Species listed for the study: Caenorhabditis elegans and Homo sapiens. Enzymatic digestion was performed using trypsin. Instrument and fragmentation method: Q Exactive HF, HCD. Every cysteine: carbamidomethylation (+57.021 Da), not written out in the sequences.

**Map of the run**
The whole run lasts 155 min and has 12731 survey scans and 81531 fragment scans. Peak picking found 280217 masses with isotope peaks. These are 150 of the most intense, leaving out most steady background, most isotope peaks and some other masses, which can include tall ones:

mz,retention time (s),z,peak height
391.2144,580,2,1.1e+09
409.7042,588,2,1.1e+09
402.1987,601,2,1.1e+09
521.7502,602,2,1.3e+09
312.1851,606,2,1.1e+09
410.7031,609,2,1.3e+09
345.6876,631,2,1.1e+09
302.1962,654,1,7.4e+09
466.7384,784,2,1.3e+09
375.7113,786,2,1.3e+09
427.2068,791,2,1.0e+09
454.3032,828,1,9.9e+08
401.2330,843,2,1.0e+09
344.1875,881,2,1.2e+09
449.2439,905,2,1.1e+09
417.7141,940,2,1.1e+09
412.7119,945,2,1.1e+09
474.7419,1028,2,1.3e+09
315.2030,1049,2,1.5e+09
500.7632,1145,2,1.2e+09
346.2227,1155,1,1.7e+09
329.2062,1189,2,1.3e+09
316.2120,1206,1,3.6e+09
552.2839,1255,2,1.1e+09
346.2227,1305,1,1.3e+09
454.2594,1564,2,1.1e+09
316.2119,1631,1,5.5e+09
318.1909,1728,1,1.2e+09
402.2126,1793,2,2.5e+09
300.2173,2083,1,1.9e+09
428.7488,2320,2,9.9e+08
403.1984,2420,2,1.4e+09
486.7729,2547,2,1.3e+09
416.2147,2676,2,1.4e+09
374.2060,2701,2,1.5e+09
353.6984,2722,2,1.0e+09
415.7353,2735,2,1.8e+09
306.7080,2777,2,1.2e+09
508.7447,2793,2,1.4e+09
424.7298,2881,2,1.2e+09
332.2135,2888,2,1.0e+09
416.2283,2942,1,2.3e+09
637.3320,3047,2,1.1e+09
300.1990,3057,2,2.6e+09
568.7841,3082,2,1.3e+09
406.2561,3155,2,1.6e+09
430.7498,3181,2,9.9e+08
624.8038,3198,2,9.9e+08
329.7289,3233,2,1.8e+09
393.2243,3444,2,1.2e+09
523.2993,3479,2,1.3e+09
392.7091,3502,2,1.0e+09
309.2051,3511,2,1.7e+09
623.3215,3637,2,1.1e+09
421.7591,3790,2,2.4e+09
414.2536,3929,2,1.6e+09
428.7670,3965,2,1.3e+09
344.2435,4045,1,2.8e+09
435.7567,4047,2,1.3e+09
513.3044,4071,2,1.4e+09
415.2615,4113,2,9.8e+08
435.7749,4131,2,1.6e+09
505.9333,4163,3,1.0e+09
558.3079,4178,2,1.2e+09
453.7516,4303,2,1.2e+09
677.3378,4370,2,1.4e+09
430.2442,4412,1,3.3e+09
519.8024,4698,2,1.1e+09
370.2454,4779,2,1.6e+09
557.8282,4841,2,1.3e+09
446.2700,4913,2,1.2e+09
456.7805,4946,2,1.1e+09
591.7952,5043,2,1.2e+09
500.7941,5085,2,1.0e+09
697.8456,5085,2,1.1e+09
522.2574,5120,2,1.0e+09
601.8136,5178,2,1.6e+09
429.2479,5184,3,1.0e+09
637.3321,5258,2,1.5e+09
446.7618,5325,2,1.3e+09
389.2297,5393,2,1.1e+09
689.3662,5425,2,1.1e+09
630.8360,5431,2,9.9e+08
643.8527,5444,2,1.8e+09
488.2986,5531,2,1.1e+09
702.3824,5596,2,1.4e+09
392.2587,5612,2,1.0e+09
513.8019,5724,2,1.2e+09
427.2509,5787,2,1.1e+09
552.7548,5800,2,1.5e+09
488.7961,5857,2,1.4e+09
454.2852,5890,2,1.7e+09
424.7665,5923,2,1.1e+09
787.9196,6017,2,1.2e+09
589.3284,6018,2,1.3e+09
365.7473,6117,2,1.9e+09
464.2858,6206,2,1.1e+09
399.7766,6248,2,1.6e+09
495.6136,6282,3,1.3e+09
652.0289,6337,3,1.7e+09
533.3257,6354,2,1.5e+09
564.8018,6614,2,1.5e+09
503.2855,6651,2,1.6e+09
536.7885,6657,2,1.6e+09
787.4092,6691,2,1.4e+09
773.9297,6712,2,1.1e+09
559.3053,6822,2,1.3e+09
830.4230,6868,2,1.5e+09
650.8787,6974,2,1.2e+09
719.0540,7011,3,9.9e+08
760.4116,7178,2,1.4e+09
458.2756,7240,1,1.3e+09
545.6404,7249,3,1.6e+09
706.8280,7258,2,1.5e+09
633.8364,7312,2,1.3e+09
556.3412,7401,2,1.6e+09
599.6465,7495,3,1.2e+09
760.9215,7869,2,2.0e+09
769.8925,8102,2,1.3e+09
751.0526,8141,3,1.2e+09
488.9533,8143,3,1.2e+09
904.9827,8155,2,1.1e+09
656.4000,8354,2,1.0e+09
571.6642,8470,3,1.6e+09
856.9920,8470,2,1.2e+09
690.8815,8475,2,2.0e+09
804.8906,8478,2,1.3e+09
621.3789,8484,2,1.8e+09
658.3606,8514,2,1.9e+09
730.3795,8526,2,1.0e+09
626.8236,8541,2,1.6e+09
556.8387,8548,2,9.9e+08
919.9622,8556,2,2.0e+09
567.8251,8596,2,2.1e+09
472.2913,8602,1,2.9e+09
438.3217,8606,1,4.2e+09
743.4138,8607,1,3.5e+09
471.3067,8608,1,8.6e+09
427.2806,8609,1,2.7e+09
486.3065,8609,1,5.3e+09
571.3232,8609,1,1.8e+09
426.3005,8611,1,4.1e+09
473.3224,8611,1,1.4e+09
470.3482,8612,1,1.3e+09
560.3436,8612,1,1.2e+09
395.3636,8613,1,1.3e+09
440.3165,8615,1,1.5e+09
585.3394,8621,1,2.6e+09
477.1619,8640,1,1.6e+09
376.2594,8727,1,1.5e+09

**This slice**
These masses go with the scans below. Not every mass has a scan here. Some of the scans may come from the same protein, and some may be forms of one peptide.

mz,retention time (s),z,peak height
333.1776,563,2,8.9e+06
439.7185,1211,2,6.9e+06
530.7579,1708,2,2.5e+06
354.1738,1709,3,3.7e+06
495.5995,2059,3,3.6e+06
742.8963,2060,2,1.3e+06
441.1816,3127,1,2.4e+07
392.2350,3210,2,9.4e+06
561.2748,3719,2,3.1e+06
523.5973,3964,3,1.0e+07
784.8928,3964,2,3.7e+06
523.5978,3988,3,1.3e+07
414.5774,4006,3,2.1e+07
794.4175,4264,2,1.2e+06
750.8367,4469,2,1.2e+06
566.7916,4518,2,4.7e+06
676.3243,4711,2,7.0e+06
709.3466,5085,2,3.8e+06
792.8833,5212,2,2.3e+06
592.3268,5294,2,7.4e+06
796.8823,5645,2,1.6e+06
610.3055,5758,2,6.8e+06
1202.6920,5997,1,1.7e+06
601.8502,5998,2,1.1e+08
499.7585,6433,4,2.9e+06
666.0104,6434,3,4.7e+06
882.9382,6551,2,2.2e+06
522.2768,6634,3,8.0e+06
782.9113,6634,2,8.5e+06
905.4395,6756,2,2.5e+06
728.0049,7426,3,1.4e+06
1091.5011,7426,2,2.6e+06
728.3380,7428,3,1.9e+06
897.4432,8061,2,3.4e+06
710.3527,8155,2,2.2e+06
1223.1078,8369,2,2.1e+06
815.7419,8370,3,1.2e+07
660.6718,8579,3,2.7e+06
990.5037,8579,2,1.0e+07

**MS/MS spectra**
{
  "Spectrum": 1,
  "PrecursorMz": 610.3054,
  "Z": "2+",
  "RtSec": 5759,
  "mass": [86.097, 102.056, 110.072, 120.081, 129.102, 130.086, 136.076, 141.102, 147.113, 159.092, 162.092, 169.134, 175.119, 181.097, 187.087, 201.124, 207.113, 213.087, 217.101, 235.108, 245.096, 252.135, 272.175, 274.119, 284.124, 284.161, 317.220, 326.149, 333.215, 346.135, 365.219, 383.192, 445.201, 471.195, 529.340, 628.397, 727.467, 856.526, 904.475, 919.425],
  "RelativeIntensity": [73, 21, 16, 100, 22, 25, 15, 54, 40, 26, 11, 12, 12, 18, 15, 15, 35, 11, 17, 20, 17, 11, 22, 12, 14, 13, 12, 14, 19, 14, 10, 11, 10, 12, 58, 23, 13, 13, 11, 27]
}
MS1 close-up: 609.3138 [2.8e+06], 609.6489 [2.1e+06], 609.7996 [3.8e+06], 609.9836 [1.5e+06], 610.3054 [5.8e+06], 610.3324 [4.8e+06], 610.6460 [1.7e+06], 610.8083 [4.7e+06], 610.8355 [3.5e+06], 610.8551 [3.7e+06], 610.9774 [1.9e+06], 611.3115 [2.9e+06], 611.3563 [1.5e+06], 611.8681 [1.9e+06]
Shortlist:
#1 M(+15.99)PAFEVPDAVK | very likely, 90%
Source protein: Large ribosomal subunit protein mL37 (mrpl-37, O18199)
Assigned peaks: Imm-F (120.081); y1 (147.113); y1-NH3 (130.086); y1-H2O (129.102); Imm-E (102.056); b2-CH4SO (181.097); a2 (217.101); b2 (245.096); PDA internal (284.124); y3 (317.220); y8 (904.475); VPDA internal (383.192); b3-CH4SO (252.135)

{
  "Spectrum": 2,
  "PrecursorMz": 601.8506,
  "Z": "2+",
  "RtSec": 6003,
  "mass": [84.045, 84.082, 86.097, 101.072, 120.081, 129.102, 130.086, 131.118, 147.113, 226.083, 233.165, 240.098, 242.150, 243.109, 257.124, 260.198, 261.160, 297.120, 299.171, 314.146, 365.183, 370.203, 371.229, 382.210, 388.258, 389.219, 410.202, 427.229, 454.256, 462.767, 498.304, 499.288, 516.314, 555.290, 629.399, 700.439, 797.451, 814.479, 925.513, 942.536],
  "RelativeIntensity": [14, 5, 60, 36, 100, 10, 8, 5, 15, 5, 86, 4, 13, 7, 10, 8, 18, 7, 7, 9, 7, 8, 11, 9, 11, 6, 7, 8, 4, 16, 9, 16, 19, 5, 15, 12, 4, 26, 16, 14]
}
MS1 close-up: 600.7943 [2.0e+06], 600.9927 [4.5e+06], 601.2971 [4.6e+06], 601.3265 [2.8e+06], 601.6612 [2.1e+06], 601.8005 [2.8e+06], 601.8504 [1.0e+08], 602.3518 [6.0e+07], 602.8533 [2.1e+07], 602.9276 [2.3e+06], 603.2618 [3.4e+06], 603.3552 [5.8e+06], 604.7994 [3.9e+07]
Shortlist:
#1 FLQNAIQQLK | near certain, 99%
Source protein: ATP synthase F(0) complex subunit B1, mitochondrial (asb-1, Q20053)
Assigned peaks: Imm-F (120.081); a2 (233.165); Imm-L/I (86.097); Imm-Q (101.072); y7 (814.479); y4 (516.314); b2 (261.160); y4-NH3 (499.288); y8-NH3 (925.513); y1 (147.113); y5 (629.399); Imm-Q-NH3 (84.045); y8 (942.536); LQ internal (242.150); y6 (700.439); y3-NH3 (371.229); y3 (388.258); QQ internal (257.124); y1-H2O (129.102); QNA internal (314.146); y4-H2O (498.304); y2 (260.198); y1-NH3 (130.086); LQNA internal (427.229); NAI internal (299.171); QN internal (243.109); b3 (389.219); Imm-K-NH3 (84.082); y7-NH3 (797.451)

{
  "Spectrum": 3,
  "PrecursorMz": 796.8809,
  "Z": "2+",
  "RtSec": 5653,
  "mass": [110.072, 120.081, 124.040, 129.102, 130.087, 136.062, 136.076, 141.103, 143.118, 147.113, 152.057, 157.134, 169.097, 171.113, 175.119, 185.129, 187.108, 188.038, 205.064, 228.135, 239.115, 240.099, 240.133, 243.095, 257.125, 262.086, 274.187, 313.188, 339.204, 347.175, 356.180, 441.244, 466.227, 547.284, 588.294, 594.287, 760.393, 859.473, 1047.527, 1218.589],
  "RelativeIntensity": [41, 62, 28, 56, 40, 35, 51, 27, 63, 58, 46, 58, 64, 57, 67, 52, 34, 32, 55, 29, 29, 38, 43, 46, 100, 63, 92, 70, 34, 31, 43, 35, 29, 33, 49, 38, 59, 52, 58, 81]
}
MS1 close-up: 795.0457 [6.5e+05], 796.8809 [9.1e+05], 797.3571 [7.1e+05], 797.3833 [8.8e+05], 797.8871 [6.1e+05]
Shortlist:
#1 GM(+15.99)GIGNGMVSAVNDVR | near certain, 99%
Source protein: Carboxypeptidase (ctsa-2, Q94269)
Assigned peaks: y2 (274.187); y12 (1218.589); y1 (175.119); b3 (262.086); y7 (760.393); y10 (1047.527); b2 (205.064); GIG internal (228.135)

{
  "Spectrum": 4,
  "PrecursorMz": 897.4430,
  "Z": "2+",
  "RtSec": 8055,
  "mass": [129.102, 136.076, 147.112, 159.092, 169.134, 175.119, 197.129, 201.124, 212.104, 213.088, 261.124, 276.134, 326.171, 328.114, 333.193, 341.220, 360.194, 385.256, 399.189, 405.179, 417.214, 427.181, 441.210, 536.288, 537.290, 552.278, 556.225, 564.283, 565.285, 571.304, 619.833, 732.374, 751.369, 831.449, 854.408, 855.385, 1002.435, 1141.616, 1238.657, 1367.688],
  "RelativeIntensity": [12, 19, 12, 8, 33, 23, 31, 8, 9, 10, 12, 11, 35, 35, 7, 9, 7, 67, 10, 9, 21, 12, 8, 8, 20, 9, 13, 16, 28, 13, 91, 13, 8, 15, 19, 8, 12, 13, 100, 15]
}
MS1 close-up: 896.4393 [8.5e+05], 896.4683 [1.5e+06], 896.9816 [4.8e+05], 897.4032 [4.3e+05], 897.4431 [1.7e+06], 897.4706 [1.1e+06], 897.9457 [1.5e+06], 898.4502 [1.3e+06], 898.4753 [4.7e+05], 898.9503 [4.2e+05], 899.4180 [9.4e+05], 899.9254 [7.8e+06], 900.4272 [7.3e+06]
Shortlist:
#1 DDPVEPPNVVTMDPIR | near certain, 99%
Source protein: Ras-related protein rab-6.2 (rab-6.2, Q22782)
Assigned peaks: y11 (1238.657); y11^2+ (619.833); y3 (385.256); PVE internal (326.171); b3 (328.114); PV-CO internal (169.134); PV internal (197.129); y1 (175.119); y12 (1367.688); y7 (831.449); y6 (732.374); b5 (556.225); y10^2+ (571.304); y10 (1141.616); b4 (427.181); DP internal (213.088); a4 (399.189); PN internal (212.104); VT internal (201.124)

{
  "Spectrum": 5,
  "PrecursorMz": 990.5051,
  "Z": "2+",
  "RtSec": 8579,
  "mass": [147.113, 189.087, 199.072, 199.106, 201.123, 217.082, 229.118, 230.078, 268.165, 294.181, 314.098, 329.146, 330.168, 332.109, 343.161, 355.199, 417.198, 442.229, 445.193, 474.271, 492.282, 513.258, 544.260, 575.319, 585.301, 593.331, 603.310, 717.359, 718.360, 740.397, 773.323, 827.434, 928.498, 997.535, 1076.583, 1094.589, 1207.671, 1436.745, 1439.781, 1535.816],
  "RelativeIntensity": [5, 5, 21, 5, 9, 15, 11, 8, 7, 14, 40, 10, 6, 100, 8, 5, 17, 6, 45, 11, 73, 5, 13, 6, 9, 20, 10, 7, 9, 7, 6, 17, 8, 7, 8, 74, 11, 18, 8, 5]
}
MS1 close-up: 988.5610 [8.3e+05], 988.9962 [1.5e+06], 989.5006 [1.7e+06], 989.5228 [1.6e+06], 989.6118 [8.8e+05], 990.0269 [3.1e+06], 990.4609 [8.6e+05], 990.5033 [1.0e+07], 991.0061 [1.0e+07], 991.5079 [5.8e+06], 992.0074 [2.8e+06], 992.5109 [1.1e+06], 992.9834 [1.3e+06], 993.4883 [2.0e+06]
Shortlist:
#1 DTDLVNDLPGLSFTPTFK | near certain, 99%
Source protein: Carboxypeptidase (ctsa-2, Q94269)
Assigned peaks: b3 (332.109); y10 (1094.589); y4 (492.282); b4 (445.193); b3-H2O (314.098); b2-H2O (199.072); y5 (593.331); y13 (1436.745); y7 (827.434); a4 (417.198); b2 (217.082); y2 (294.181); b5 (544.260); y11 (1207.671); y4-H2O (474.271); DL internal (229.118); VND internal (329.146); PGLSFT internal (603.310); LS internal (201.123); y10-H2O (1076.583); NDL internal (343.161); ND internal (230.078); y6 (740.397); y9 (997.535); LPG internal (268.165); TDL internal (330.168); DLVN internal (442.229); y5-H2O (575.319); PGLS internal (355.199); y1 (147.113); a2 (189.087); y14 (1535.816); TP internal (199.106)

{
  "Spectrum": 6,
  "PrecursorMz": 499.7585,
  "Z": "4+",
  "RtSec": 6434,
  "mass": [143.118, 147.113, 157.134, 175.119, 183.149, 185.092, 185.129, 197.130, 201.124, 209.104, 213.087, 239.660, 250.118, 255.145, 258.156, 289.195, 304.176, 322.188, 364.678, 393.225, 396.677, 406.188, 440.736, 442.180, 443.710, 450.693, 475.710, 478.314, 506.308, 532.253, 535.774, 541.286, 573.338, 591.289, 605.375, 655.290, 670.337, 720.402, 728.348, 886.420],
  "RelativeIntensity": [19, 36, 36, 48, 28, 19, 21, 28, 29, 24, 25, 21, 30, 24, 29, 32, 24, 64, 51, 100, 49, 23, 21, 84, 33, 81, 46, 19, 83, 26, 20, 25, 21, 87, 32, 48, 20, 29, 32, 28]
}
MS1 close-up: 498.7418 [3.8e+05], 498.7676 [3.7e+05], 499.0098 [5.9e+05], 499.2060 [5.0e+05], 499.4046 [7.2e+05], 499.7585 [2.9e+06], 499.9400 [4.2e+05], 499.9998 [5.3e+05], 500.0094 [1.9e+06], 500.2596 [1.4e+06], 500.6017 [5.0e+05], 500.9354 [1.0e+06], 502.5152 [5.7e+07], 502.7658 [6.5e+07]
Shortlist:
#1 ALHALVQEALGTHGFEM(+15.99)R | near certain, 99%
Source protein: Probable delta-1-pyrroline-5-carboxylate synthase (alh-13, P54889)
Assigned peaks: b4 (393.225); y5-CH4SO (591.289); b5 (506.308); b3 (322.188); y6-CH4SO^2+ (364.678); y6^2+ (396.677); y5 (655.290); y1 (175.119); y8^2+ (475.710); a2 (157.134); y8-CH4SO^2+ (443.710); y6-CH4SO (728.348); b6 (605.375); y2-CH4SO (258.156); y8-CH4SO (886.420); y9^2+ (532.253); b3-H2O (304.176); b2 (185.129); a5 (478.314)

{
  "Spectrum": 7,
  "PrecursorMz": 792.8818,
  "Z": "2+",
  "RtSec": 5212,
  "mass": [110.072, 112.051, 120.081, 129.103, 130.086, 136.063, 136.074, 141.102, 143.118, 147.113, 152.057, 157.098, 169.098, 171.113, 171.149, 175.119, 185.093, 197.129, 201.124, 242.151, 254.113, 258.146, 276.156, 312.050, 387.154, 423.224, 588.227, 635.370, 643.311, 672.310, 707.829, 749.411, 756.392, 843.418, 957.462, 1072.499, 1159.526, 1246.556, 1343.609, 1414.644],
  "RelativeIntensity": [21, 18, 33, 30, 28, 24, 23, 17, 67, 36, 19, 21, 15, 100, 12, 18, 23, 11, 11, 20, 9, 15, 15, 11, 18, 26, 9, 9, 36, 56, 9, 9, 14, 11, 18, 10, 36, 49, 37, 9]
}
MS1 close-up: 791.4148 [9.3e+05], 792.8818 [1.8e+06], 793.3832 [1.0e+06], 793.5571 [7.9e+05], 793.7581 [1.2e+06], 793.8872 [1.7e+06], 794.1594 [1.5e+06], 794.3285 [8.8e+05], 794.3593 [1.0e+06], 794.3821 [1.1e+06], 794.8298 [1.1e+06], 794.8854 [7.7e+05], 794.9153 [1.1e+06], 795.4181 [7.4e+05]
Shortlist:
#1 AVAPSSDNSIGYFEK | near certain, 99%
Source protein: ATP synthase F(0) complex subunit B1, mitochondrial (asb-1, Q20053)
Assigned peaks: b2 (171.113); a2 (143.118); y12^2+ (672.310); y11 (1246.556); y12 (1343.609); y5 (643.311); y1 (147.113); y10 (1159.526); Imm-F (120.081); y1-H2O (129.103); y1-NH3 (130.086); y3 (423.224); Imm-Y (136.074); PS internal (185.093); PS-CO internal (157.098); b3 (242.151); PSSD internal (387.154); y8 (957.462); AP-CO internal (141.102); AP internal (169.098); y2 (276.156); y2-H2O (258.146); y6 (756.392); y7 (843.418); SI internal (201.124); y9 (1072.499); y13 (1414.644); PSSDNS internal (588.227); y13^2+ (707.829)

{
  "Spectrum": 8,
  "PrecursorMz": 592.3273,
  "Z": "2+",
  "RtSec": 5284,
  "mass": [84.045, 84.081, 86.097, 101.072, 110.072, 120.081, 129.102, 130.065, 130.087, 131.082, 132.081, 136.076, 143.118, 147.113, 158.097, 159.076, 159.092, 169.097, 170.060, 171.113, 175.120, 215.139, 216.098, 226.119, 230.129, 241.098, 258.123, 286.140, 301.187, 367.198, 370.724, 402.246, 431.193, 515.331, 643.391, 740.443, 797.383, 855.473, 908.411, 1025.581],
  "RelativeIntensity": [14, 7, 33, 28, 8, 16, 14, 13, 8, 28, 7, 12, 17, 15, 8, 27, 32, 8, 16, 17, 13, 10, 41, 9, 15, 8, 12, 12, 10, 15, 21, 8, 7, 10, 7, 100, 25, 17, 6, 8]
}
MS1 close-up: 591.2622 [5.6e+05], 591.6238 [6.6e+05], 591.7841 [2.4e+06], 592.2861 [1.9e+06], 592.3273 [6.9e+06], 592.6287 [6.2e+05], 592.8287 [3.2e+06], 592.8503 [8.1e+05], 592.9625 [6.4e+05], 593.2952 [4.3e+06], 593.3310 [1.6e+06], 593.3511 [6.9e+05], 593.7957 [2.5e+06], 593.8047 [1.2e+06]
Shortlist:
#1 SAGLDPQLLNR | near certain, 99%
Source protein: Probable delta-1-pyrroline-5-carboxylate synthase (alh-13, P54889)
Assigned peaks: y6 (740.443); b3 (216.098); Imm-L/I (86.097); a2 (131.082); Imm-Q (101.072); b2 (159.076); y6^2+ (370.724); GL internal (171.113); GL-CO internal (143.118); y7 (855.473); Imm-Q-NH3 (84.045); y1 (175.120); GLD internal (286.140); y4 (515.331); PQ internal (226.119); y9 (1025.581); y3 (402.246); y5 (643.391)

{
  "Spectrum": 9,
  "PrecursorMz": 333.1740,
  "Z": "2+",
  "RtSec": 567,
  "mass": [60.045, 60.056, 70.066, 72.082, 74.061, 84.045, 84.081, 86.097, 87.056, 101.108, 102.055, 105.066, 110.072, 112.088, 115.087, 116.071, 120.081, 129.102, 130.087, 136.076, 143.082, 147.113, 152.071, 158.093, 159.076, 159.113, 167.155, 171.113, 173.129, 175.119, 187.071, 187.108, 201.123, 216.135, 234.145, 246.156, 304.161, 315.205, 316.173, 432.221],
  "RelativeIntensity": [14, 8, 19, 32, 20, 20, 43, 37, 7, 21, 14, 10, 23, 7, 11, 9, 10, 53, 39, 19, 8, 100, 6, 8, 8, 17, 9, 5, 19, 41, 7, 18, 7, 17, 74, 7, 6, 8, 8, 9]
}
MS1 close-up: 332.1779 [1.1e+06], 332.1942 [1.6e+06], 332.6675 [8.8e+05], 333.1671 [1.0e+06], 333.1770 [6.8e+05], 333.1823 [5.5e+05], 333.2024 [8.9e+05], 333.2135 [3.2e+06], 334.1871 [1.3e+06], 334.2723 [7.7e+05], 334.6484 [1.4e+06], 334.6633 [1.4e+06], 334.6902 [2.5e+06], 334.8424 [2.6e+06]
Shortlist: no peptide assigned

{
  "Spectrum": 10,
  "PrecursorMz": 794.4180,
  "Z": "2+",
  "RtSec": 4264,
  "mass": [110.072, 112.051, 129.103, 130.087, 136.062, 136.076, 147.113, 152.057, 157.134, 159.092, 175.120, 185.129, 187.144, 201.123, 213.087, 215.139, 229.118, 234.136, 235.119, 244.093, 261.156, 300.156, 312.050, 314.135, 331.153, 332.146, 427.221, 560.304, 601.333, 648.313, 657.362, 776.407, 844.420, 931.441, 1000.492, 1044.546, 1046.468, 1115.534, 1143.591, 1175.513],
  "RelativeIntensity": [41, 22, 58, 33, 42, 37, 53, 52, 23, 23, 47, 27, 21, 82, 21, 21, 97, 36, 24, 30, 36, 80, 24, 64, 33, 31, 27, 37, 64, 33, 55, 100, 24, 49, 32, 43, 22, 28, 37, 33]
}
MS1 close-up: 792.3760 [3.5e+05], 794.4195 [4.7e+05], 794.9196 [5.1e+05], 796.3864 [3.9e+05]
Shortlist:
#1 ETTIVLSNEPSAAQK | near certain, 99%
Source protein: Kinesin-like protein (KLP-7, Q8MYB5)
Assigned peaks: y6 (601.333); b3-H2O (314.135); y1-H2O (129.103); y1 (147.113); y9 (931.441); y10 (1044.546); y11 (1143.591); y1-NH3 (130.087); b3 (332.146); b4-H2O (427.221); y8 (844.420); b2-H2O (213.087)

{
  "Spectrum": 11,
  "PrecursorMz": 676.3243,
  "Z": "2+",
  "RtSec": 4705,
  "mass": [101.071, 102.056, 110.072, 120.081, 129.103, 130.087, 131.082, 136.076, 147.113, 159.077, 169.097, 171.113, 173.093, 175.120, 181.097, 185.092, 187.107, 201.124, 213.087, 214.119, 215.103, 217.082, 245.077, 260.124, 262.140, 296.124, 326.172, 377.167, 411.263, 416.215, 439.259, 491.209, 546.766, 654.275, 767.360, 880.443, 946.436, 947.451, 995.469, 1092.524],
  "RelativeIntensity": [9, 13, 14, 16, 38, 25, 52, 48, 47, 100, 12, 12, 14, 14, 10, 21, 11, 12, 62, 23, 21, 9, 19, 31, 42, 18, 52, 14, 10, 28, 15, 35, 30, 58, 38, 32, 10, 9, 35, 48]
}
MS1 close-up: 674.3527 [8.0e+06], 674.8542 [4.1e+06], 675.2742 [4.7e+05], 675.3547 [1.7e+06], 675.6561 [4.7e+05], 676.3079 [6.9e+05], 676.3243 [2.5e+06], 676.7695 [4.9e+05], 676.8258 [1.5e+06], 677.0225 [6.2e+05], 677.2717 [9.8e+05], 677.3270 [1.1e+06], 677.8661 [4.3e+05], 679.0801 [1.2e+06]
Shortlist:
#1 SATPDLLYNDDK | near certain, 99%
Source protein: Carboxypeptidase (ctsa-2, Q94269)
Assigned peaks: b2 (159.077); PD internal (213.087); y5 (654.275); a2 (131.082); PDL internal (326.172); Imm-Y (136.076); y9 (1092.524); y1 (147.113); y2 (262.140); y1-H2O (129.103); y6 (767.360); y8 (995.469); y4 (491.209); y7 (880.443); b3 (260.124); y9^2+ (546.766); y1-NH3 (130.087); PD-CO internal (185.092); PDLL internal (439.259); y3 (377.167); AT internal (173.093)

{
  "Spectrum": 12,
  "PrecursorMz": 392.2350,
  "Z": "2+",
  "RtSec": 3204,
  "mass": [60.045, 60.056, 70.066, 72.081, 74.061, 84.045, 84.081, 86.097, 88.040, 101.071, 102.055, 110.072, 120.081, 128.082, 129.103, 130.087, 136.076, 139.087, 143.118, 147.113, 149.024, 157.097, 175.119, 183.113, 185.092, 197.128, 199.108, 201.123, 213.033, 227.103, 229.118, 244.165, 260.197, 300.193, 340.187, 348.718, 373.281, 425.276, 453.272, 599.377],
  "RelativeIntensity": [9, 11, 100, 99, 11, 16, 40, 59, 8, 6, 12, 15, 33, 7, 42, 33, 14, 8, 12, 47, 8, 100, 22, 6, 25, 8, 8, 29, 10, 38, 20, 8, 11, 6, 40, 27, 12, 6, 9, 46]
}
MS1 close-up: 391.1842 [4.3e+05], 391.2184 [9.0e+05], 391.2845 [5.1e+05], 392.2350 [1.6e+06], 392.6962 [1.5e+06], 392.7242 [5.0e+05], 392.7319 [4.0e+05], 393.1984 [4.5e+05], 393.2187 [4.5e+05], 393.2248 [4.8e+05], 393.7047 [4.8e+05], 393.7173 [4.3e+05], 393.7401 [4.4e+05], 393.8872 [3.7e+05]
Shortlist: no peptide assigned

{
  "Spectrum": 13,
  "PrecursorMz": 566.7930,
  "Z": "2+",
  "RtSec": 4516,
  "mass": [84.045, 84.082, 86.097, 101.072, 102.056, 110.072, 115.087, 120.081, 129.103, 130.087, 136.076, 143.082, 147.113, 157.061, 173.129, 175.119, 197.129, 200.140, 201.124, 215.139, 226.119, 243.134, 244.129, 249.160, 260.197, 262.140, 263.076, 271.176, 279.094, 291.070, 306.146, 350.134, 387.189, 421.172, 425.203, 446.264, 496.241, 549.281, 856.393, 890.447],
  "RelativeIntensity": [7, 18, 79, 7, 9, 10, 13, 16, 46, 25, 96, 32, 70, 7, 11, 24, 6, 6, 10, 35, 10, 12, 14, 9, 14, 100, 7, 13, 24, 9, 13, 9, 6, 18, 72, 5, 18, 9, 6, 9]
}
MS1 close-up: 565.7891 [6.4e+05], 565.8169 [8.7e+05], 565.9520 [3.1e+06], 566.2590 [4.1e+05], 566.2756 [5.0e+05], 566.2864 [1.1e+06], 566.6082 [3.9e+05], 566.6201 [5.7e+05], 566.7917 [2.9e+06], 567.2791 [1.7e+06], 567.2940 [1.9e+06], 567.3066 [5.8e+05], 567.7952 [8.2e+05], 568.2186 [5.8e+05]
Shortlist:
#1 LEDESLADIK | very likely, 90%
Source protein: Serrate RNA effector molecule homolog (srrt-1, Q966L5)
Assigned peaks: Imm-L/I (86.097); y1 (147.113); y1-H2O (129.103); a2 (215.139); y1-NH3 (130.087); Imm-K-NH3 (84.082); y2 (260.197); b2 (243.134); Imm-E (102.056); y8 (890.447); Imm-E-H2O (84.045); SLAD internal (387.189); y4 (446.264)

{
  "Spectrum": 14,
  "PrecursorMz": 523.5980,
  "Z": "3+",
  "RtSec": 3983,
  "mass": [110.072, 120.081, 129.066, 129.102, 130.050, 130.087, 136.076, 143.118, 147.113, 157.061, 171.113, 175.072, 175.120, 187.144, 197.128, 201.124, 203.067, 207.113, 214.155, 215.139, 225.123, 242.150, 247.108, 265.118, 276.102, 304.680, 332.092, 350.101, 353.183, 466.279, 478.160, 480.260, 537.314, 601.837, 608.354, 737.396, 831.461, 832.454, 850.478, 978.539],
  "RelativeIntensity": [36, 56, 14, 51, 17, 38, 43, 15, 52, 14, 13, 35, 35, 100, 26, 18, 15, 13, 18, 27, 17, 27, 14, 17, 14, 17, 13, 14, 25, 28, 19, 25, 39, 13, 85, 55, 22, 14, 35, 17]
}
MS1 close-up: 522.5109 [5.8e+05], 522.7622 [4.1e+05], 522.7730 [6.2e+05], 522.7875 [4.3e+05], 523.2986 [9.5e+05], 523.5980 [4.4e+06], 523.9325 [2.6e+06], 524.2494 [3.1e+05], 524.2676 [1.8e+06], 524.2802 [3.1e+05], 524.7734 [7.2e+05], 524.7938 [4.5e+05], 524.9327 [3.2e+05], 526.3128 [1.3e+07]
Shortlist:
#1 DSM(+15.99)QLQLEAAYRK | near certain, 99%
Source protein: ATP synthase F(0) complex subunit B1, mitochondrial (asb-1, Q20053)
Assigned peaks: y5 (608.354); y6 (737.396); y1 (147.113); y1-H2O (129.102); Imm-Y (136.076); y4 (537.314); y1-NH3 (130.087); a2 (175.072); y7 (850.478); y3 (466.279); QL internal (242.150); b4 (478.160); QL-CO internal (214.155); y8 (978.539); y5^2+ (304.680); b2 (203.067); M(+15.99)Q internal (276.102); b3 (350.101); y10-NH3^2+ (601.837); b3-H2O (332.092)

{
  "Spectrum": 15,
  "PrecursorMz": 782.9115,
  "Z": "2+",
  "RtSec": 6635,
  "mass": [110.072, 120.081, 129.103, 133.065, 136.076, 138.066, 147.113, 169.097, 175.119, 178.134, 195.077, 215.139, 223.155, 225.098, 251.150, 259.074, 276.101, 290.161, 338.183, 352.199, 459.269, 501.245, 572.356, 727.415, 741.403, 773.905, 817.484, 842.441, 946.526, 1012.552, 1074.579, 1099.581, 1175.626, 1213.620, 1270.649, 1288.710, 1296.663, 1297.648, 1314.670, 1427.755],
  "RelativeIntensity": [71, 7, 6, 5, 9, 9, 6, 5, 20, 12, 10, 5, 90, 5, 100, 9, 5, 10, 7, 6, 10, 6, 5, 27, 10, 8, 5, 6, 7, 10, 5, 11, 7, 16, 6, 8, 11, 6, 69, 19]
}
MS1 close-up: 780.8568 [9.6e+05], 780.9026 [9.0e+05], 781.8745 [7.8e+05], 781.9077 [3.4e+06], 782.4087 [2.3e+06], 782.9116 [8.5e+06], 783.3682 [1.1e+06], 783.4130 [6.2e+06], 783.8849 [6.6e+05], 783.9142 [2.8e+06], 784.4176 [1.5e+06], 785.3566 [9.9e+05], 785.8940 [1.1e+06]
Shortlist:
#1 HLTNSGIDLLYYR | near certain, 99%
Source protein: Carboxypeptidase (ctsa-2, Q94269)
Assigned peaks: b2 (251.150); a2 (223.155); Imm-H (110.072); y11 (1314.670); y5 (727.415); y1 (175.119); y12 (1427.755); y10 (1213.620); y11-H2O (1296.663); y9 (1099.581); y8 (1012.552); Imm-Y (136.076); precursor-H2O^2+ (773.905); y2 (338.183); y6 (842.441); y11-NH3 (1297.648); b3 (352.199); y3 (501.245); LT internal (215.139)

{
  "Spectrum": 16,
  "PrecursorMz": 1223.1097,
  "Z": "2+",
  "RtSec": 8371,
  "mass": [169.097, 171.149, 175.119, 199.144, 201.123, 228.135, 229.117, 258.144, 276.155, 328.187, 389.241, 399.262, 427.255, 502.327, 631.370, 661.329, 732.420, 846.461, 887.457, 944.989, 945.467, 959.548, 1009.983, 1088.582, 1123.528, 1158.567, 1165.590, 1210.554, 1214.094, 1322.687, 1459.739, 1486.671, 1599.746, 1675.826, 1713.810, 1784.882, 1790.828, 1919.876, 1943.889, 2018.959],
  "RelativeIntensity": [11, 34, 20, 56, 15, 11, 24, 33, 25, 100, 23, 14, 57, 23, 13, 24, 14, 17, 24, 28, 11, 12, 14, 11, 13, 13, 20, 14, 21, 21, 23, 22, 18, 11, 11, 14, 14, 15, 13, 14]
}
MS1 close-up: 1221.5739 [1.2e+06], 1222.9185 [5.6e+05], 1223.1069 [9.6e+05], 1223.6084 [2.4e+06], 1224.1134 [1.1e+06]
Shortlist:
#1 VVEVVEDTDHSFELNTELLEK | near certain, 99%
Source protein: GB1/RHD3-type G domain-containing protein (atln-1, Q9BMU4)
Assigned peaks: b3 (328.187); b4 (427.255); b2 (199.144); a2 (171.149); y2-H2O (258.144); y2 (276.155); VE internal (229.117); y3 (389.241); y4 (502.327); y12 (1459.739); b13 (1486.671); y11 (1322.687); precursor-H2O^2+ (1214.094); b14 (1599.746); y7 (846.461); y16 (1919.876); VE-CO internal (201.123); y17 (2018.959); y15 (1790.828); y17^2+ (1009.983); b11 (1210.554); y6 (732.420); a4 (399.262); b17 (1943.889); y5 (631.370); b10 (1123.528); y8 (959.548); b15 (1713.810); y9 (1088.582); y14 (1675.826); LN internal (228.135)

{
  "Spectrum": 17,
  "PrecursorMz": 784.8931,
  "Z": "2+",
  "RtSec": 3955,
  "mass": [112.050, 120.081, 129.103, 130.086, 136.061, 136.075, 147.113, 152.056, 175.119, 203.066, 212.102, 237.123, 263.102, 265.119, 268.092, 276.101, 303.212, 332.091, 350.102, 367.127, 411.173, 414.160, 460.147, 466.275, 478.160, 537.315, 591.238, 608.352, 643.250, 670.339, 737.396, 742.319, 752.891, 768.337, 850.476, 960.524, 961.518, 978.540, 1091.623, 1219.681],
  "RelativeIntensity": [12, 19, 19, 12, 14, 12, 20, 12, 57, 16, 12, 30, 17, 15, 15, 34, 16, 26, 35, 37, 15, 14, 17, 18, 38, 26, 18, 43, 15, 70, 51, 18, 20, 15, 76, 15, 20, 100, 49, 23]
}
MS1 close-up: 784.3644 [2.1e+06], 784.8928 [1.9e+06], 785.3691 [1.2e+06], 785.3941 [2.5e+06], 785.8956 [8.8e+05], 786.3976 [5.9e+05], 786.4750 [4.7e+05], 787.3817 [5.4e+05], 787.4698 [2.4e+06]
Same neutral mass as scan 14, at another charge and at about the same time. The peaks in common include scan 14's b4, y1, y3, y4, y5, y6, y7 and y8.
Shortlist:
#1 DSM(+15.99)QLQLEAAYRK | near certain, 99%
Source protein: ATP synthase F(0) complex subunit B1, mitochondrial (asb-1, Q20053)
Assigned peaks: y8 (978.540); y7 (850.476); y6 (737.396); y9 (1091.623); y5 (608.352); b4 (478.160); b3 (350.102); M(+15.99)Q internal (276.101); y4 (537.315); b3-H2O (332.091); y10 (1219.681); precursor-CH4SO^2+ (752.891); y8-NH3 (961.518); y1 (147.113); y1-H2O (129.103); y3 (466.275); b4-H2O (460.147); y2 (303.212); b2 (203.066); y8-H2O (960.524); b4-CH4SO (414.160); Imm-Y (136.075); y1-NH3 (130.086)

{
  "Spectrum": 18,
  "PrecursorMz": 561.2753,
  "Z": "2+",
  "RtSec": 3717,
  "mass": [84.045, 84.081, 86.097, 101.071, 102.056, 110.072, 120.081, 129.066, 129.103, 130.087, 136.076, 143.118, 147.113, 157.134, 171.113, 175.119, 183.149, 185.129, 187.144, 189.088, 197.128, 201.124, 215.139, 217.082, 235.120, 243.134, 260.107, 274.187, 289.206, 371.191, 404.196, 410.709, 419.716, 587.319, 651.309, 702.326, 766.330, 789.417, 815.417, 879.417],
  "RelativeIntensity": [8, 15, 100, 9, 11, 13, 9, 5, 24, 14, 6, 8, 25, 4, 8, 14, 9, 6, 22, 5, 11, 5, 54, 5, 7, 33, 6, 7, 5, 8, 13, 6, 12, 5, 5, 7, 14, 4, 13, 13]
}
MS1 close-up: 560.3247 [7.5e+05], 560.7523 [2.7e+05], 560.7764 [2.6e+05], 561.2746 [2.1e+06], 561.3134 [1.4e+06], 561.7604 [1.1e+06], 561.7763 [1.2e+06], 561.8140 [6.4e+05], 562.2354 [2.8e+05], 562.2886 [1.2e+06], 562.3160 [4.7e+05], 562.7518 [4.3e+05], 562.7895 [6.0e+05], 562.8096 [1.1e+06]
Shortlist:
#1 LEIDEEM(+15.99)VK | near certain, 99%
Source protein: Large ribosomal subunit protein mL37 (mrpl-37, O18199)
Assigned peaks: Imm-L/I (86.097); a2 (215.139); b2 (243.134); y1 (147.113); y1-H2O (129.103); Imm-K-NH3 (84.081); y1-NH3 (130.087); y6 (766.330); y7-CH4SO (815.417); y7 (879.417); Imm-E (102.056); Imm-E-H2O (84.045); y5 (651.309)

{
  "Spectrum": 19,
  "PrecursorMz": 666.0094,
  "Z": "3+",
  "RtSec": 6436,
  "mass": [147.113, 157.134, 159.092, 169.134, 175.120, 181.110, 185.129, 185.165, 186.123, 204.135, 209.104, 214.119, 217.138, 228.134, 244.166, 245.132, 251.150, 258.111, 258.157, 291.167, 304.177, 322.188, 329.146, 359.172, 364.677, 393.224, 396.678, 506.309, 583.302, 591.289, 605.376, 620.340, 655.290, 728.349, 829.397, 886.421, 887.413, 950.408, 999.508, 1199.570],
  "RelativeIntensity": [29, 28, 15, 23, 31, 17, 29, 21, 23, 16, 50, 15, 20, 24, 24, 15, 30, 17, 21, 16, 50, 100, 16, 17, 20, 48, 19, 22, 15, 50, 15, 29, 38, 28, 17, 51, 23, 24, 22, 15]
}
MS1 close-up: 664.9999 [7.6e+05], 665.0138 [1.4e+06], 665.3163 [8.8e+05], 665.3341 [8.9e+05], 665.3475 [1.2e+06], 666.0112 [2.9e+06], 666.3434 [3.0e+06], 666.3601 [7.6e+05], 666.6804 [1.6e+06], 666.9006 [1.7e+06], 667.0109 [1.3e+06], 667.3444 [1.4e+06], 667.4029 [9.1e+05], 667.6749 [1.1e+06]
Same neutral mass as scan 6, at another charge and at about the same time. The peaks in common include that scan's b2, b3, b4, b5, b6, y1, y5 and y6^2+.
Shortlist:
#1 ALHALVQEALGTHGFEM(+15.99)R | near certain, 99%
Source protein: Probable delta-1-pyrroline-5-carboxylate synthase (alh-13, P54889)
Assigned peaks: b3 (322.188); y8-CH4SO (886.421); y5-CH4SO (591.289); b3-H2O (304.177); b4 (393.224); y5 (655.290); y1 (175.120); b2 (185.129); y6-CH4SO (728.349); a2 (157.134); y8 (950.408); y9-CH4SO (999.508); b5 (506.309); y2-CH4SO (258.157); y6-CH4SO^2+ (364.677); y6^2+ (396.678); y15-NH3^2+ (829.397); QEA internal (329.146); b6 (605.376)

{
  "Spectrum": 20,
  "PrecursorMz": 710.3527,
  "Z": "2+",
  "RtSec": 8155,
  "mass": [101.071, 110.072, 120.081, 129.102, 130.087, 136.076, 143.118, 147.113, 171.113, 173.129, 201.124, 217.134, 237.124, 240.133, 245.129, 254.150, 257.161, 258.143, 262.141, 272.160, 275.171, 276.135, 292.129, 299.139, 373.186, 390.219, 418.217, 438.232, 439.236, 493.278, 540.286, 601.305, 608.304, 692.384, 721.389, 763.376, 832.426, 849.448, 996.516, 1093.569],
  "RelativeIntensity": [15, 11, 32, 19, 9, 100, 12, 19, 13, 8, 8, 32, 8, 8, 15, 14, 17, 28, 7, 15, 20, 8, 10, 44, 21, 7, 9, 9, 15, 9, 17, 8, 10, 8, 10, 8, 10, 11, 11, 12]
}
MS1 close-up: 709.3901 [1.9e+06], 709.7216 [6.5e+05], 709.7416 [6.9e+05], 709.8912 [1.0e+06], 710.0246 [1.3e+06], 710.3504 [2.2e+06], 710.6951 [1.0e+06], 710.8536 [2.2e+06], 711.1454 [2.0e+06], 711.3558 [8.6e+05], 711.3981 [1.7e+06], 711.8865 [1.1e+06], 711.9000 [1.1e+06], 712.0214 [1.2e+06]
Shortlist:
#1 YYPFQLDAFQK | near certain, 99%
Source protein: mRNA transport homolog 4 (mtr-4, Q23223)
Assigned peaks: Imm-Y (136.076); a2 (299.139); Imm-F (120.081); PF-CO internal (217.134); y2-NH3 (258.143); PFQ internal (373.186); y2 (275.171); y1 (147.113); y1-H2O (129.102); y2-H2O (257.161); PF internal (245.129); Imm-Q (101.071); y9 (1093.569); y7 (849.448); y8 (996.516); y6 (721.389); y7-NH3 (832.426); y5 (608.304); y4 (493.278); y1-NH3 (130.087); FQ internal (276.135)

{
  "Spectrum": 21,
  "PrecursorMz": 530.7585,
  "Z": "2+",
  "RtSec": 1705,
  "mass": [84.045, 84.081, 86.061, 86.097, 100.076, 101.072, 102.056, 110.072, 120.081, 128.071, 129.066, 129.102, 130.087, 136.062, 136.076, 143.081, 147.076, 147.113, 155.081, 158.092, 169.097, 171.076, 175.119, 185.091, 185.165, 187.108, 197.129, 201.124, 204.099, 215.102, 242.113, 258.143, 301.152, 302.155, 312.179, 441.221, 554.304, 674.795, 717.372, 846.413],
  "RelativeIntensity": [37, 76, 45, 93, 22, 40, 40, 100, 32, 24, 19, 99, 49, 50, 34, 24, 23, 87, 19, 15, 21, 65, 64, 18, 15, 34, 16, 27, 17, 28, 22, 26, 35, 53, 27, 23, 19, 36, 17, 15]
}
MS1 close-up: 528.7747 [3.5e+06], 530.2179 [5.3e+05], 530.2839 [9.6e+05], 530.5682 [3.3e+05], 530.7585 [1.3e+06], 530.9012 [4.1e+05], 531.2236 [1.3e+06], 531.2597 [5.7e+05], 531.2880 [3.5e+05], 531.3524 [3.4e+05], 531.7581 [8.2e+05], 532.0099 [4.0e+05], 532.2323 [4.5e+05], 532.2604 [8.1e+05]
Shortlist:
#1 VDEYIEHR | near certain, 99%
Source protein: Beta-lactamase-like protein 2 homolog (Y53F4B.39, Q95Q18)
Assigned peaks: Imm-H (110.072); Imm-L/I (86.097); y1 (175.119); Imm-E (102.056); Imm-E-H2O (84.045); Imm-Y (136.076); a2 (187.108); b2 (215.102); y2 (312.179); y3 (441.221); y4 (554.304); y5 (717.372); y6 (846.413); y1-NH3 (158.092)

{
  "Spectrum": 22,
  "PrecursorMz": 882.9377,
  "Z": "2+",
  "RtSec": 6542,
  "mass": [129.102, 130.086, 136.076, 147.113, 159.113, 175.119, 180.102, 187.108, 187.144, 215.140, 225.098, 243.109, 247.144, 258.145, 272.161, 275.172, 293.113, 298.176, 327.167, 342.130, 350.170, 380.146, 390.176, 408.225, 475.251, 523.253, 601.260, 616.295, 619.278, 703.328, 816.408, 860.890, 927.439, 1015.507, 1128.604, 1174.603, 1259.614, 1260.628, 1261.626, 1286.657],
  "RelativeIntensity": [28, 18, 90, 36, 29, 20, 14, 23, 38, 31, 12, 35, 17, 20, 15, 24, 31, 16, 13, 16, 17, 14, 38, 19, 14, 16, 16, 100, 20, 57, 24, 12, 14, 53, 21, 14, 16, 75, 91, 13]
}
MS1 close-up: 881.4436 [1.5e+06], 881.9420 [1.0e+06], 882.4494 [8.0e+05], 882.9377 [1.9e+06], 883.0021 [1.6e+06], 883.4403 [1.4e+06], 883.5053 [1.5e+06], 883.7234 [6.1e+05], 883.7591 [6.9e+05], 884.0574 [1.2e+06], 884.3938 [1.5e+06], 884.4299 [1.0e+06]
Shortlist:
#1 SVYESAIAQLSPEDQK | near certain, 99%
Source protein: mRNA transport homolog 4 (mtr-4, Q23223)
Assigned peaks: y5 (616.295); Imm-Y (136.076); y6 (703.328); y9 (1015.507); y1 (147.113); YE internal (293.113); a2 (159.113); y1-H2O (129.102); y7 (816.408); y2 (275.172); b2 (187.108); y2-NH3 (258.145); b6-H2O (619.278); y1-NH3 (130.086); b3 (350.170); PED internal (342.130); LSP internal (298.176); SAI internal (272.161); y8-NH3 (927.439); YES internal (380.146); y12 (1286.657)

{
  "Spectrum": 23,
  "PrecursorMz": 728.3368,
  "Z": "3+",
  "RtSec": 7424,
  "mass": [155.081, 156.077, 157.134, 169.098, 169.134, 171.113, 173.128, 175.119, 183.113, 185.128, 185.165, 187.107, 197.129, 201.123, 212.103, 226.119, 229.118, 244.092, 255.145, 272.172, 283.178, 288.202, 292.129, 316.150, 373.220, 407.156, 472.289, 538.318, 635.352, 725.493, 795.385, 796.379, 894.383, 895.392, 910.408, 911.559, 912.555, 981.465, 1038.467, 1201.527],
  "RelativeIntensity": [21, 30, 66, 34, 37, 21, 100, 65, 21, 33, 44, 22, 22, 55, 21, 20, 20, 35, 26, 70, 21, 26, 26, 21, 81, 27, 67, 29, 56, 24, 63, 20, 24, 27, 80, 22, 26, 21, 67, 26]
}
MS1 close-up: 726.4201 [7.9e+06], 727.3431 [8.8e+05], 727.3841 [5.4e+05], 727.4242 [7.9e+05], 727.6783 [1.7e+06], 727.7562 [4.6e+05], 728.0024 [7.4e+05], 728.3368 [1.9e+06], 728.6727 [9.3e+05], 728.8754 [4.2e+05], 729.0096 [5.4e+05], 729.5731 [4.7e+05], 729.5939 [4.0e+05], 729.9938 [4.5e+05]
Shortlist:
#1 ALYDQYNLYQDCYVTPR picked at isotope +1 | near certain, 99%
Source protein: Carboxypeptidase (ctsa-2, Q94269)
Assigned peaks: VT-CO internal (173.128); y3 (373.220); y7 (910.408); y2 (272.172); y4 (472.289); y8 (1038.467); a2 (157.134); y1 (175.119); y6 (795.385); y5 (635.352); VT internal (201.123); DQ internal (244.092); b2 (185.128); YDQ internal (407.156); QY internal (292.129); y9 (1201.527); y2-NH3 (255.145); b8 (981.465); VT-H2O internal (183.113)

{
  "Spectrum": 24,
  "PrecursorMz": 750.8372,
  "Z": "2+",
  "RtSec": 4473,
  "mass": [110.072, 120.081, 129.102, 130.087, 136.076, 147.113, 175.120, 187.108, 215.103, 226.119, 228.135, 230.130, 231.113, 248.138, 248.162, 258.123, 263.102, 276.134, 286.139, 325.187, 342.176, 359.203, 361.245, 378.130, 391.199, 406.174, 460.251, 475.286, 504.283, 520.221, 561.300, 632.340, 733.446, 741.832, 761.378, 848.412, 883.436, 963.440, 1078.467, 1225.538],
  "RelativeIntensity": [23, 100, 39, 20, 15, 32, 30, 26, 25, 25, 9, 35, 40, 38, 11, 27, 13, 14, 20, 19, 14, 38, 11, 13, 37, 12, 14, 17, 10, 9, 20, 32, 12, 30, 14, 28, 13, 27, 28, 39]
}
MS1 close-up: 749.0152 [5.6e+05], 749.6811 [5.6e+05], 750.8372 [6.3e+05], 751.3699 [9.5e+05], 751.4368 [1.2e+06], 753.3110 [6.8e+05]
Shortlist:
#1 QFFDDSEATTPSR | near certain, 99%
Source protein: Mid2 domain-containing protein (CELE_D2024.5, H2KYI0)
Assigned peaks: Imm-F (120.081); y11 (1225.538); a2 (248.138); y3 (359.203); y6 (632.340); precursor-H2O^2+ (741.832); y1 (175.120); y10 (1078.467); y8 (848.412); y9 (963.440); b2-H2O (258.123); TPS internal (286.139); y5 (561.300); y4 (460.251); y3-NH3 (342.176); y7 (761.378); b2 (276.134); FD internal (263.102); FDD internal (378.130); b3-NH3 (406.174); b4-H2O (520.221)

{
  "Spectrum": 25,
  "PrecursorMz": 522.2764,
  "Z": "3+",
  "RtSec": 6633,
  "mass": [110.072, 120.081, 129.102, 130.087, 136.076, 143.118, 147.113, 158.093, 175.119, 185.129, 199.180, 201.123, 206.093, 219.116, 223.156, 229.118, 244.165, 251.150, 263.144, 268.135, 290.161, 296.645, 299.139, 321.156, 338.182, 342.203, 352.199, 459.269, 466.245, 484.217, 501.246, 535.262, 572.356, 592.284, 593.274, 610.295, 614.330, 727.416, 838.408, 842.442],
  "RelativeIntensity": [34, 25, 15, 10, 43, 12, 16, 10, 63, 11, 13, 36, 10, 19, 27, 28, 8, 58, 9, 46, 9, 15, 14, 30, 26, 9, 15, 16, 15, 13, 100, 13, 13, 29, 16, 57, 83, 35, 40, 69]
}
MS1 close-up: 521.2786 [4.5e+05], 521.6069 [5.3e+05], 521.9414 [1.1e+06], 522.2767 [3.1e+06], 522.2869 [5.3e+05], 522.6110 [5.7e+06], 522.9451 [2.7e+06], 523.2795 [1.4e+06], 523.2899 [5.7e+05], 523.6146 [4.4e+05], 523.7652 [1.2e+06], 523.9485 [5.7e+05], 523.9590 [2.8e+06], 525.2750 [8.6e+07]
The same neutral mass as scan 15, in a different charge state and at about the same time. Shared peaks include that scan's b2, b3, y1, y2, y3, y5 and y6.
Shortlist:
#1 HLTNSGIDLLYYR | near certain, 99%
Source protein: Carboxypeptidase (ctsa-2, Q94269)
Assigned peaks: y3 (501.246); y4 (614.330); y6 (842.442); y1 (175.119); b2 (251.150); b6 (610.295); b5-H2O^2+ (268.135); Imm-Y (136.076); b8 (838.408); ID-CO internal (201.123); y5 (727.416); Imm-H (110.072); y2-NH3 (321.156); b6-H2O (592.284); ID internal (229.118); a2 (223.156); y2 (338.182); b6-NH3 (593.274); b6-H2O^2+ (296.645); b4 (466.245); b3 (352.199); y3-NH3 (484.217); b5-H2O (535.262); y1-NH3 (158.093); IDL internal (342.203)

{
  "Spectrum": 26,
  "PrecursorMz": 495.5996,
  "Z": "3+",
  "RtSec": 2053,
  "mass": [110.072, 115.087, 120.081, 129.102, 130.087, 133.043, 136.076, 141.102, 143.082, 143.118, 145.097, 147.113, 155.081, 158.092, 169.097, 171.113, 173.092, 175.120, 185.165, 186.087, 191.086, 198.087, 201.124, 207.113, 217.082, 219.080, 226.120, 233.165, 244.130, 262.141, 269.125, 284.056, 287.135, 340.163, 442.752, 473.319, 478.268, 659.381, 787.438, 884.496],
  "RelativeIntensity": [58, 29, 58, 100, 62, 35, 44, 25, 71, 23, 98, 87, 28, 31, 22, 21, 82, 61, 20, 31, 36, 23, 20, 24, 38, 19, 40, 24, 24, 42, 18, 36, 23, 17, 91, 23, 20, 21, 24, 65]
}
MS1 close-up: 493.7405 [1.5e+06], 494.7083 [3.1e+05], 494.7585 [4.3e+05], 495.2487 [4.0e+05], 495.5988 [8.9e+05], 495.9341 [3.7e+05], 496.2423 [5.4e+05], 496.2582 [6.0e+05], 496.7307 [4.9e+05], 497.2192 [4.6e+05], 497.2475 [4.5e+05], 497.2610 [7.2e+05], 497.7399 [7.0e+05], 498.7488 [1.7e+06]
Shortlist:
#1 TANATAAPGAADGLRK | near certain, 99%
Source protein: GB1/RHD3-type G domain-containing protein (atln-1, Q9BMU4)
Assigned peaks: y1-H2O (129.102); a2 (145.097); y9^2+ (442.752); y1 (147.113); b2 (173.092); AA internal (143.082); y9 (884.496); y1-NH3 (130.087); APG internal (226.120); AN internal (186.087); AN-CO internal (158.092); AA-CO internal (115.087); b2-H2O (155.081); AP-CO internal (141.102); y8 (787.438); ATA internal (244.130); y4 (473.319); b3 (287.135); GL-CO internal (143.118); AP internal (169.097); GL internal (171.113); y6 (659.381); y10^2+ (478.268); b3-H2O (269.125); b4-H2O (340.163)

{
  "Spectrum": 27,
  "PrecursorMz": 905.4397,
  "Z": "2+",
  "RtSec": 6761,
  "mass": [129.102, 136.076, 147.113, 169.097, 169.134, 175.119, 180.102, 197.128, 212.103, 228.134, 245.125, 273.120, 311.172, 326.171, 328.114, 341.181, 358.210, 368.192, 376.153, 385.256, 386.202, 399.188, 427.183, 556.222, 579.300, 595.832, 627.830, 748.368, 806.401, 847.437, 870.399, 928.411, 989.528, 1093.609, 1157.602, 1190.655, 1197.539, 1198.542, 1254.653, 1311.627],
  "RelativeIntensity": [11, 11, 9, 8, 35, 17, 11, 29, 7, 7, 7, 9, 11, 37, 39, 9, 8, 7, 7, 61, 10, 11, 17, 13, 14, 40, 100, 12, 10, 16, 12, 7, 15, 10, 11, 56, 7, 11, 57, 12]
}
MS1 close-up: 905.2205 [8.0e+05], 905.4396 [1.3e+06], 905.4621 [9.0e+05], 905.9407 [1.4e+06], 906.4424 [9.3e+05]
Against scan 4, this peptide measures about 15.99 Da heavier. Shared peaks include scan 4's b3, b4, b5, y1 and y3. Shifted by that mass, divided by the ion's charge: that scan's y6 to 748.368, y7 to 847.437, y10 to 1157.602, y10^2+ to 579.300, y11 to 1254.653.
Shortlist:
#1 DDPVEPPNVVTM(+15.99)DPIR | near certain, 99%
Source protein: Ras-related protein rab-6.2 (rab-6.2, Q22782)
Assigned peaks: y11^2+ (627.830); y3 (385.256); y11 (1254.653); y11-CH4SO (1190.655); y11-CH4SO^2+ (595.832); b3 (328.114); PVE internal (326.171); PV-CO internal (169.134); PV internal (197.128); y1 (175.119); b4 (427.183); y7 (847.437); y10^2+ (579.300); b5 (556.222); y6 (748.368); y10 (1157.602); a4 (399.188); PNV internal (311.172); PN internal (212.103)

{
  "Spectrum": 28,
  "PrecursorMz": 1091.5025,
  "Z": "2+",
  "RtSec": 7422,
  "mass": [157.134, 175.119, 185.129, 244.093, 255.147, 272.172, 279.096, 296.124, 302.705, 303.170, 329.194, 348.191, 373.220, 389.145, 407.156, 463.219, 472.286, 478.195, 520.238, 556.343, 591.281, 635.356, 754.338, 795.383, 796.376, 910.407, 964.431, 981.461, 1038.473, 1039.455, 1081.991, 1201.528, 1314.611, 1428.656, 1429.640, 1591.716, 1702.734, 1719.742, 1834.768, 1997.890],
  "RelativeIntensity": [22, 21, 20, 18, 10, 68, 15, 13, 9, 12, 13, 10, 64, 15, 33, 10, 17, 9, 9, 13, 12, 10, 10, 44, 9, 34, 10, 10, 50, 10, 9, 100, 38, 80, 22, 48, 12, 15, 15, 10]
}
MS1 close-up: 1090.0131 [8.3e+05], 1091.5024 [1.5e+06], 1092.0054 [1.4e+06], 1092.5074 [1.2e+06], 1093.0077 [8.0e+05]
Shortlist:
#1 ALYDQYNLYQDCYVTPR | near certain, 99%
Source protein: Carboxypeptidase (ctsa-2, Q94269)
Assigned peaks: y9 (1201.528); y11 (1428.656); y2 (272.172); y3 (373.220); y8 (1038.473); y12 (1591.716); y6 (795.383); y10 (1314.611); y7 (910.407); YDQ internal (407.156); a2 (157.134); y1 (175.119); b2 (185.129); DQ internal (244.093); y4 (472.286); YD internal (279.096); y13-NH3 (1702.734); b5 (591.281); y5 (635.356); y2-NH3 (255.147); b6 (754.338); y15 (1997.890); b3 (348.191); b4 (463.219); b8 (981.461); b8-NH3 (964.431); y12^2+ (796.376); LYDQ internal (520.238)

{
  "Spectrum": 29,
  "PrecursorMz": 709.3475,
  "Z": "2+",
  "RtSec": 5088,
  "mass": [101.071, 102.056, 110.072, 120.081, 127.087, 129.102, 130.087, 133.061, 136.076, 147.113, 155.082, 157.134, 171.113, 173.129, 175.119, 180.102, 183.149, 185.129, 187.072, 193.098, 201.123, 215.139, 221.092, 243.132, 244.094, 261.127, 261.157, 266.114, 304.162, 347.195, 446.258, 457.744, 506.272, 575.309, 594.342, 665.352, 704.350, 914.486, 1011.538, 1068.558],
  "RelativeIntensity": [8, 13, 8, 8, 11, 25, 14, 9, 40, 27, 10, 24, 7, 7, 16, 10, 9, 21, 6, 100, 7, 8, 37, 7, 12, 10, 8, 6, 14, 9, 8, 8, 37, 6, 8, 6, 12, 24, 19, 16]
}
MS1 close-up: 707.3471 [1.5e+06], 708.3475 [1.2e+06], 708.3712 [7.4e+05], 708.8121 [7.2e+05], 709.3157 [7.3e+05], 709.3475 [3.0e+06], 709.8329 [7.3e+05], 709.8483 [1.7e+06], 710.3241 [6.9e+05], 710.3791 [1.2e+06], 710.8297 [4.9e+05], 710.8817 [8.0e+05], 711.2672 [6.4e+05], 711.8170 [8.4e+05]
Shortlist:
#1 GYEGPPIEEVAEK | near certain, 99%
Source protein: Probable delta-1-pyrroline-5-carboxylate synthase (alh-13, P54889)
Assigned peaks: a2 (193.098); Imm-Y (136.076); b2 (221.092); y9^2+ (506.272); y1 (147.113); y1-H2O (129.102); y8 (914.486); y9 (1011.538); y10 (1068.558); y1-NH3 (130.087); Imm-E (102.056); y6 (704.350); GP-CO internal (127.087); GP internal (155.082); y3 (347.195); y8^2+ (457.744); y4 (446.258); VA internal (171.113); y5 (575.309); PPIEEV internal (665.352); EG internal (187.072)

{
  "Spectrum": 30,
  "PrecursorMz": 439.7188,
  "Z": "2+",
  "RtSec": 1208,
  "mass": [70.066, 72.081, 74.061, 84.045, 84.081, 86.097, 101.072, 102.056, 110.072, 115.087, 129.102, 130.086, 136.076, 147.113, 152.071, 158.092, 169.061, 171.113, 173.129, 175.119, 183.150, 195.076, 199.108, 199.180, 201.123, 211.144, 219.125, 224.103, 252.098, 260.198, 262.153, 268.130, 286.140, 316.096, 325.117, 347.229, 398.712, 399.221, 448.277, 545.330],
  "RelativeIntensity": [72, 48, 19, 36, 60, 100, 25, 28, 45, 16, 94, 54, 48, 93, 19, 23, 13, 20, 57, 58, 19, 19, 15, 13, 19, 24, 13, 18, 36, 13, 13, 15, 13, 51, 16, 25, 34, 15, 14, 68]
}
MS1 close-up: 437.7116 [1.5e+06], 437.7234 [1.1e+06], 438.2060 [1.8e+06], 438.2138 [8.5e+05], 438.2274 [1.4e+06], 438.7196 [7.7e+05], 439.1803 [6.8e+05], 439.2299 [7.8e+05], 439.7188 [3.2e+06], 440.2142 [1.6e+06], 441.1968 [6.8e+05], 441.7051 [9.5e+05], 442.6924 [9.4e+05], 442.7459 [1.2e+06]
Shortlist:
#1 EGM(+15.99)PTSLK | near certain, 99%
Source protein: ATP synthase F(0) complex subunit B1, mitochondrial (asb-1, Q20053)
Assigned peaks: Imm-L/I (86.097); y1-H2O (129.102); y1 (147.113); Imm-P (70.066); y5 (545.330); Imm-K-NH3 (84.081); y1-NH3 (130.086); b3-H2O (316.096); Imm-E-H2O (84.045); a1 (102.056); y3 (347.229); Imm-T (74.061); PTS-H2O internal (268.130); PTSL internal (399.221); y4 (448.277); PTS internal (286.140); y2 (260.198); b2-H2O (169.061)

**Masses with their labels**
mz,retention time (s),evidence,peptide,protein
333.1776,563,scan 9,unlabelled,-
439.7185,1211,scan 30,EGM(+15.99)PTSLK,asb-1
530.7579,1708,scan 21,VDEYIEHR,Y53F4B.39
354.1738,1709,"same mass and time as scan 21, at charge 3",VDEYIEHR,Y53F4B.39
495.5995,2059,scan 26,TANATAAPGAADGLRK,atln-1
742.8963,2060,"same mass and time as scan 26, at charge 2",TANATAAPGAADGLRK,atln-1
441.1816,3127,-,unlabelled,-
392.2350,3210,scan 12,unlabelled,-
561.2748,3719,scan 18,LEIDEEM(+15.99)VK,mrpl-37
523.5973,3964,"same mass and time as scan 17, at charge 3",DSM(+15.99)QLQLEAAYRK,asb-1
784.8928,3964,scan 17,DSM(+15.99)QLQLEAAYRK,asb-1
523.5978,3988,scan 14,DSM(+15.99)QLQLEAAYRK,asb-1
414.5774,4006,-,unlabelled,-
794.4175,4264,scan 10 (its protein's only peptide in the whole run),ETTIVLSNEPSAAQK,KLP-7 (rests on one peptide)
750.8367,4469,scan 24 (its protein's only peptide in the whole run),QFFDDSEATTPSR,Mid2 domain-containing protein (H2KYI0) (rests on one peptide)
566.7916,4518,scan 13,LEDESLADIK,srrt-1
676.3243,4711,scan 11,SATPDLLYNDDK,ctsa-2
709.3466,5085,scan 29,GYEGPPIEEVAEK,alh-13
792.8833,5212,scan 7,AVAPSSDNSIGYFEK,asb-1
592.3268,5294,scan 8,SAGLDPQLLNR,alh-13
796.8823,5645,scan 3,GM(+15.99)GIGNGMVSAVNDVR,ctsa-2
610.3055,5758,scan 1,M(+15.99)PAFEVPDAVK,mrpl-37
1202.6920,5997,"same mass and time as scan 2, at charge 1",FLQNAIQQLK,asb-1
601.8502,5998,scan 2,FLQNAIQQLK,asb-1
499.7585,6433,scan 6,ALHALVQEALGTHGFEM(+15.99)R,alh-13
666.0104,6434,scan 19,ALHALVQEALGTHGFEM(+15.99)R,alh-13
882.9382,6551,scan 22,SVYESAIAQLSPEDQK,mtr-4
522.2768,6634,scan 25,HLTNSGIDLLYYR,ctsa-2
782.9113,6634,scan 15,HLTNSGIDLLYYR,ctsa-2
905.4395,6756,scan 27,DDPVEPPNVVTM(+15.99)DPIR,rab-6.2
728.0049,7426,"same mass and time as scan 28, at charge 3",ALYDQYNLYQDCYVTPR,ctsa-2
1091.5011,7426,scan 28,ALYDQYNLYQDCYVTPR,ctsa-2
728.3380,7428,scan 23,ALYDQYNLYQDCYVTPR picked at isotope +1,ctsa-2
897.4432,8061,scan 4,DDPVEPPNVVTMDPIR,rab-6.2
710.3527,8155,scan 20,YYPFQLDAFQK,mtr-4
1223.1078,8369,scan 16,VVEVVEDTDHSFELNTELLEK,atln-1
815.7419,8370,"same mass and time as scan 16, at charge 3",VVEVVEDTDHSFELNTELLEK,atln-1
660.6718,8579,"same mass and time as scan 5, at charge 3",DTDLVNDLPGLSFTPTFK,ctsa-2
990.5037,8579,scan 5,DTDLVNDLPGLSFTPTFK,ctsa-2

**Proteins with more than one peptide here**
- Scans 1 and 18: 2 peptides of Large ribosomal subunit protein mL37 (mrpl-37, O18199). These scans cover residues 32-42 and 134-142 of its 432 residues.
- Scans 2, 7, 14, 17 and 30: 4 peptides of ATP synthase F(0) complex subunit B1, mitochondrial (asb-1, Q20053). These scans cover residues 27-41, 216-236 and 288-297 of its 301 residues.
- Scans 3, 5, 11, 15, 23, 25 and 28: 5 peptides of Carboxypeptidase (ctsa-2, Q94269). These scans cover residues 25-42, 134-145, 216-228, 1842-1857 and 1933-1949 of its 2314 residues.
- Scans 6, 8, 19 and 29: 3 peptides of Probable delta-1-pyrroline-5-carboxylate synthase (alh-13, P54889). These scans cover residues 350-362, 409-419 and 509-526 of its 802 residues.
- Scans 16 and 26: 2 peptides of GB1/RHD3-type G domain-containing protein (atln-1, Q9BMU4). These scans cover residues 35-55 and 556-571 of its 573 residues.
- Scans 20 and 22: 2 peptides of mRNA transport homolog 4 (mtr-4, Q23223). These scans cover residues 121-131 and 409-424 of its 1026 residues.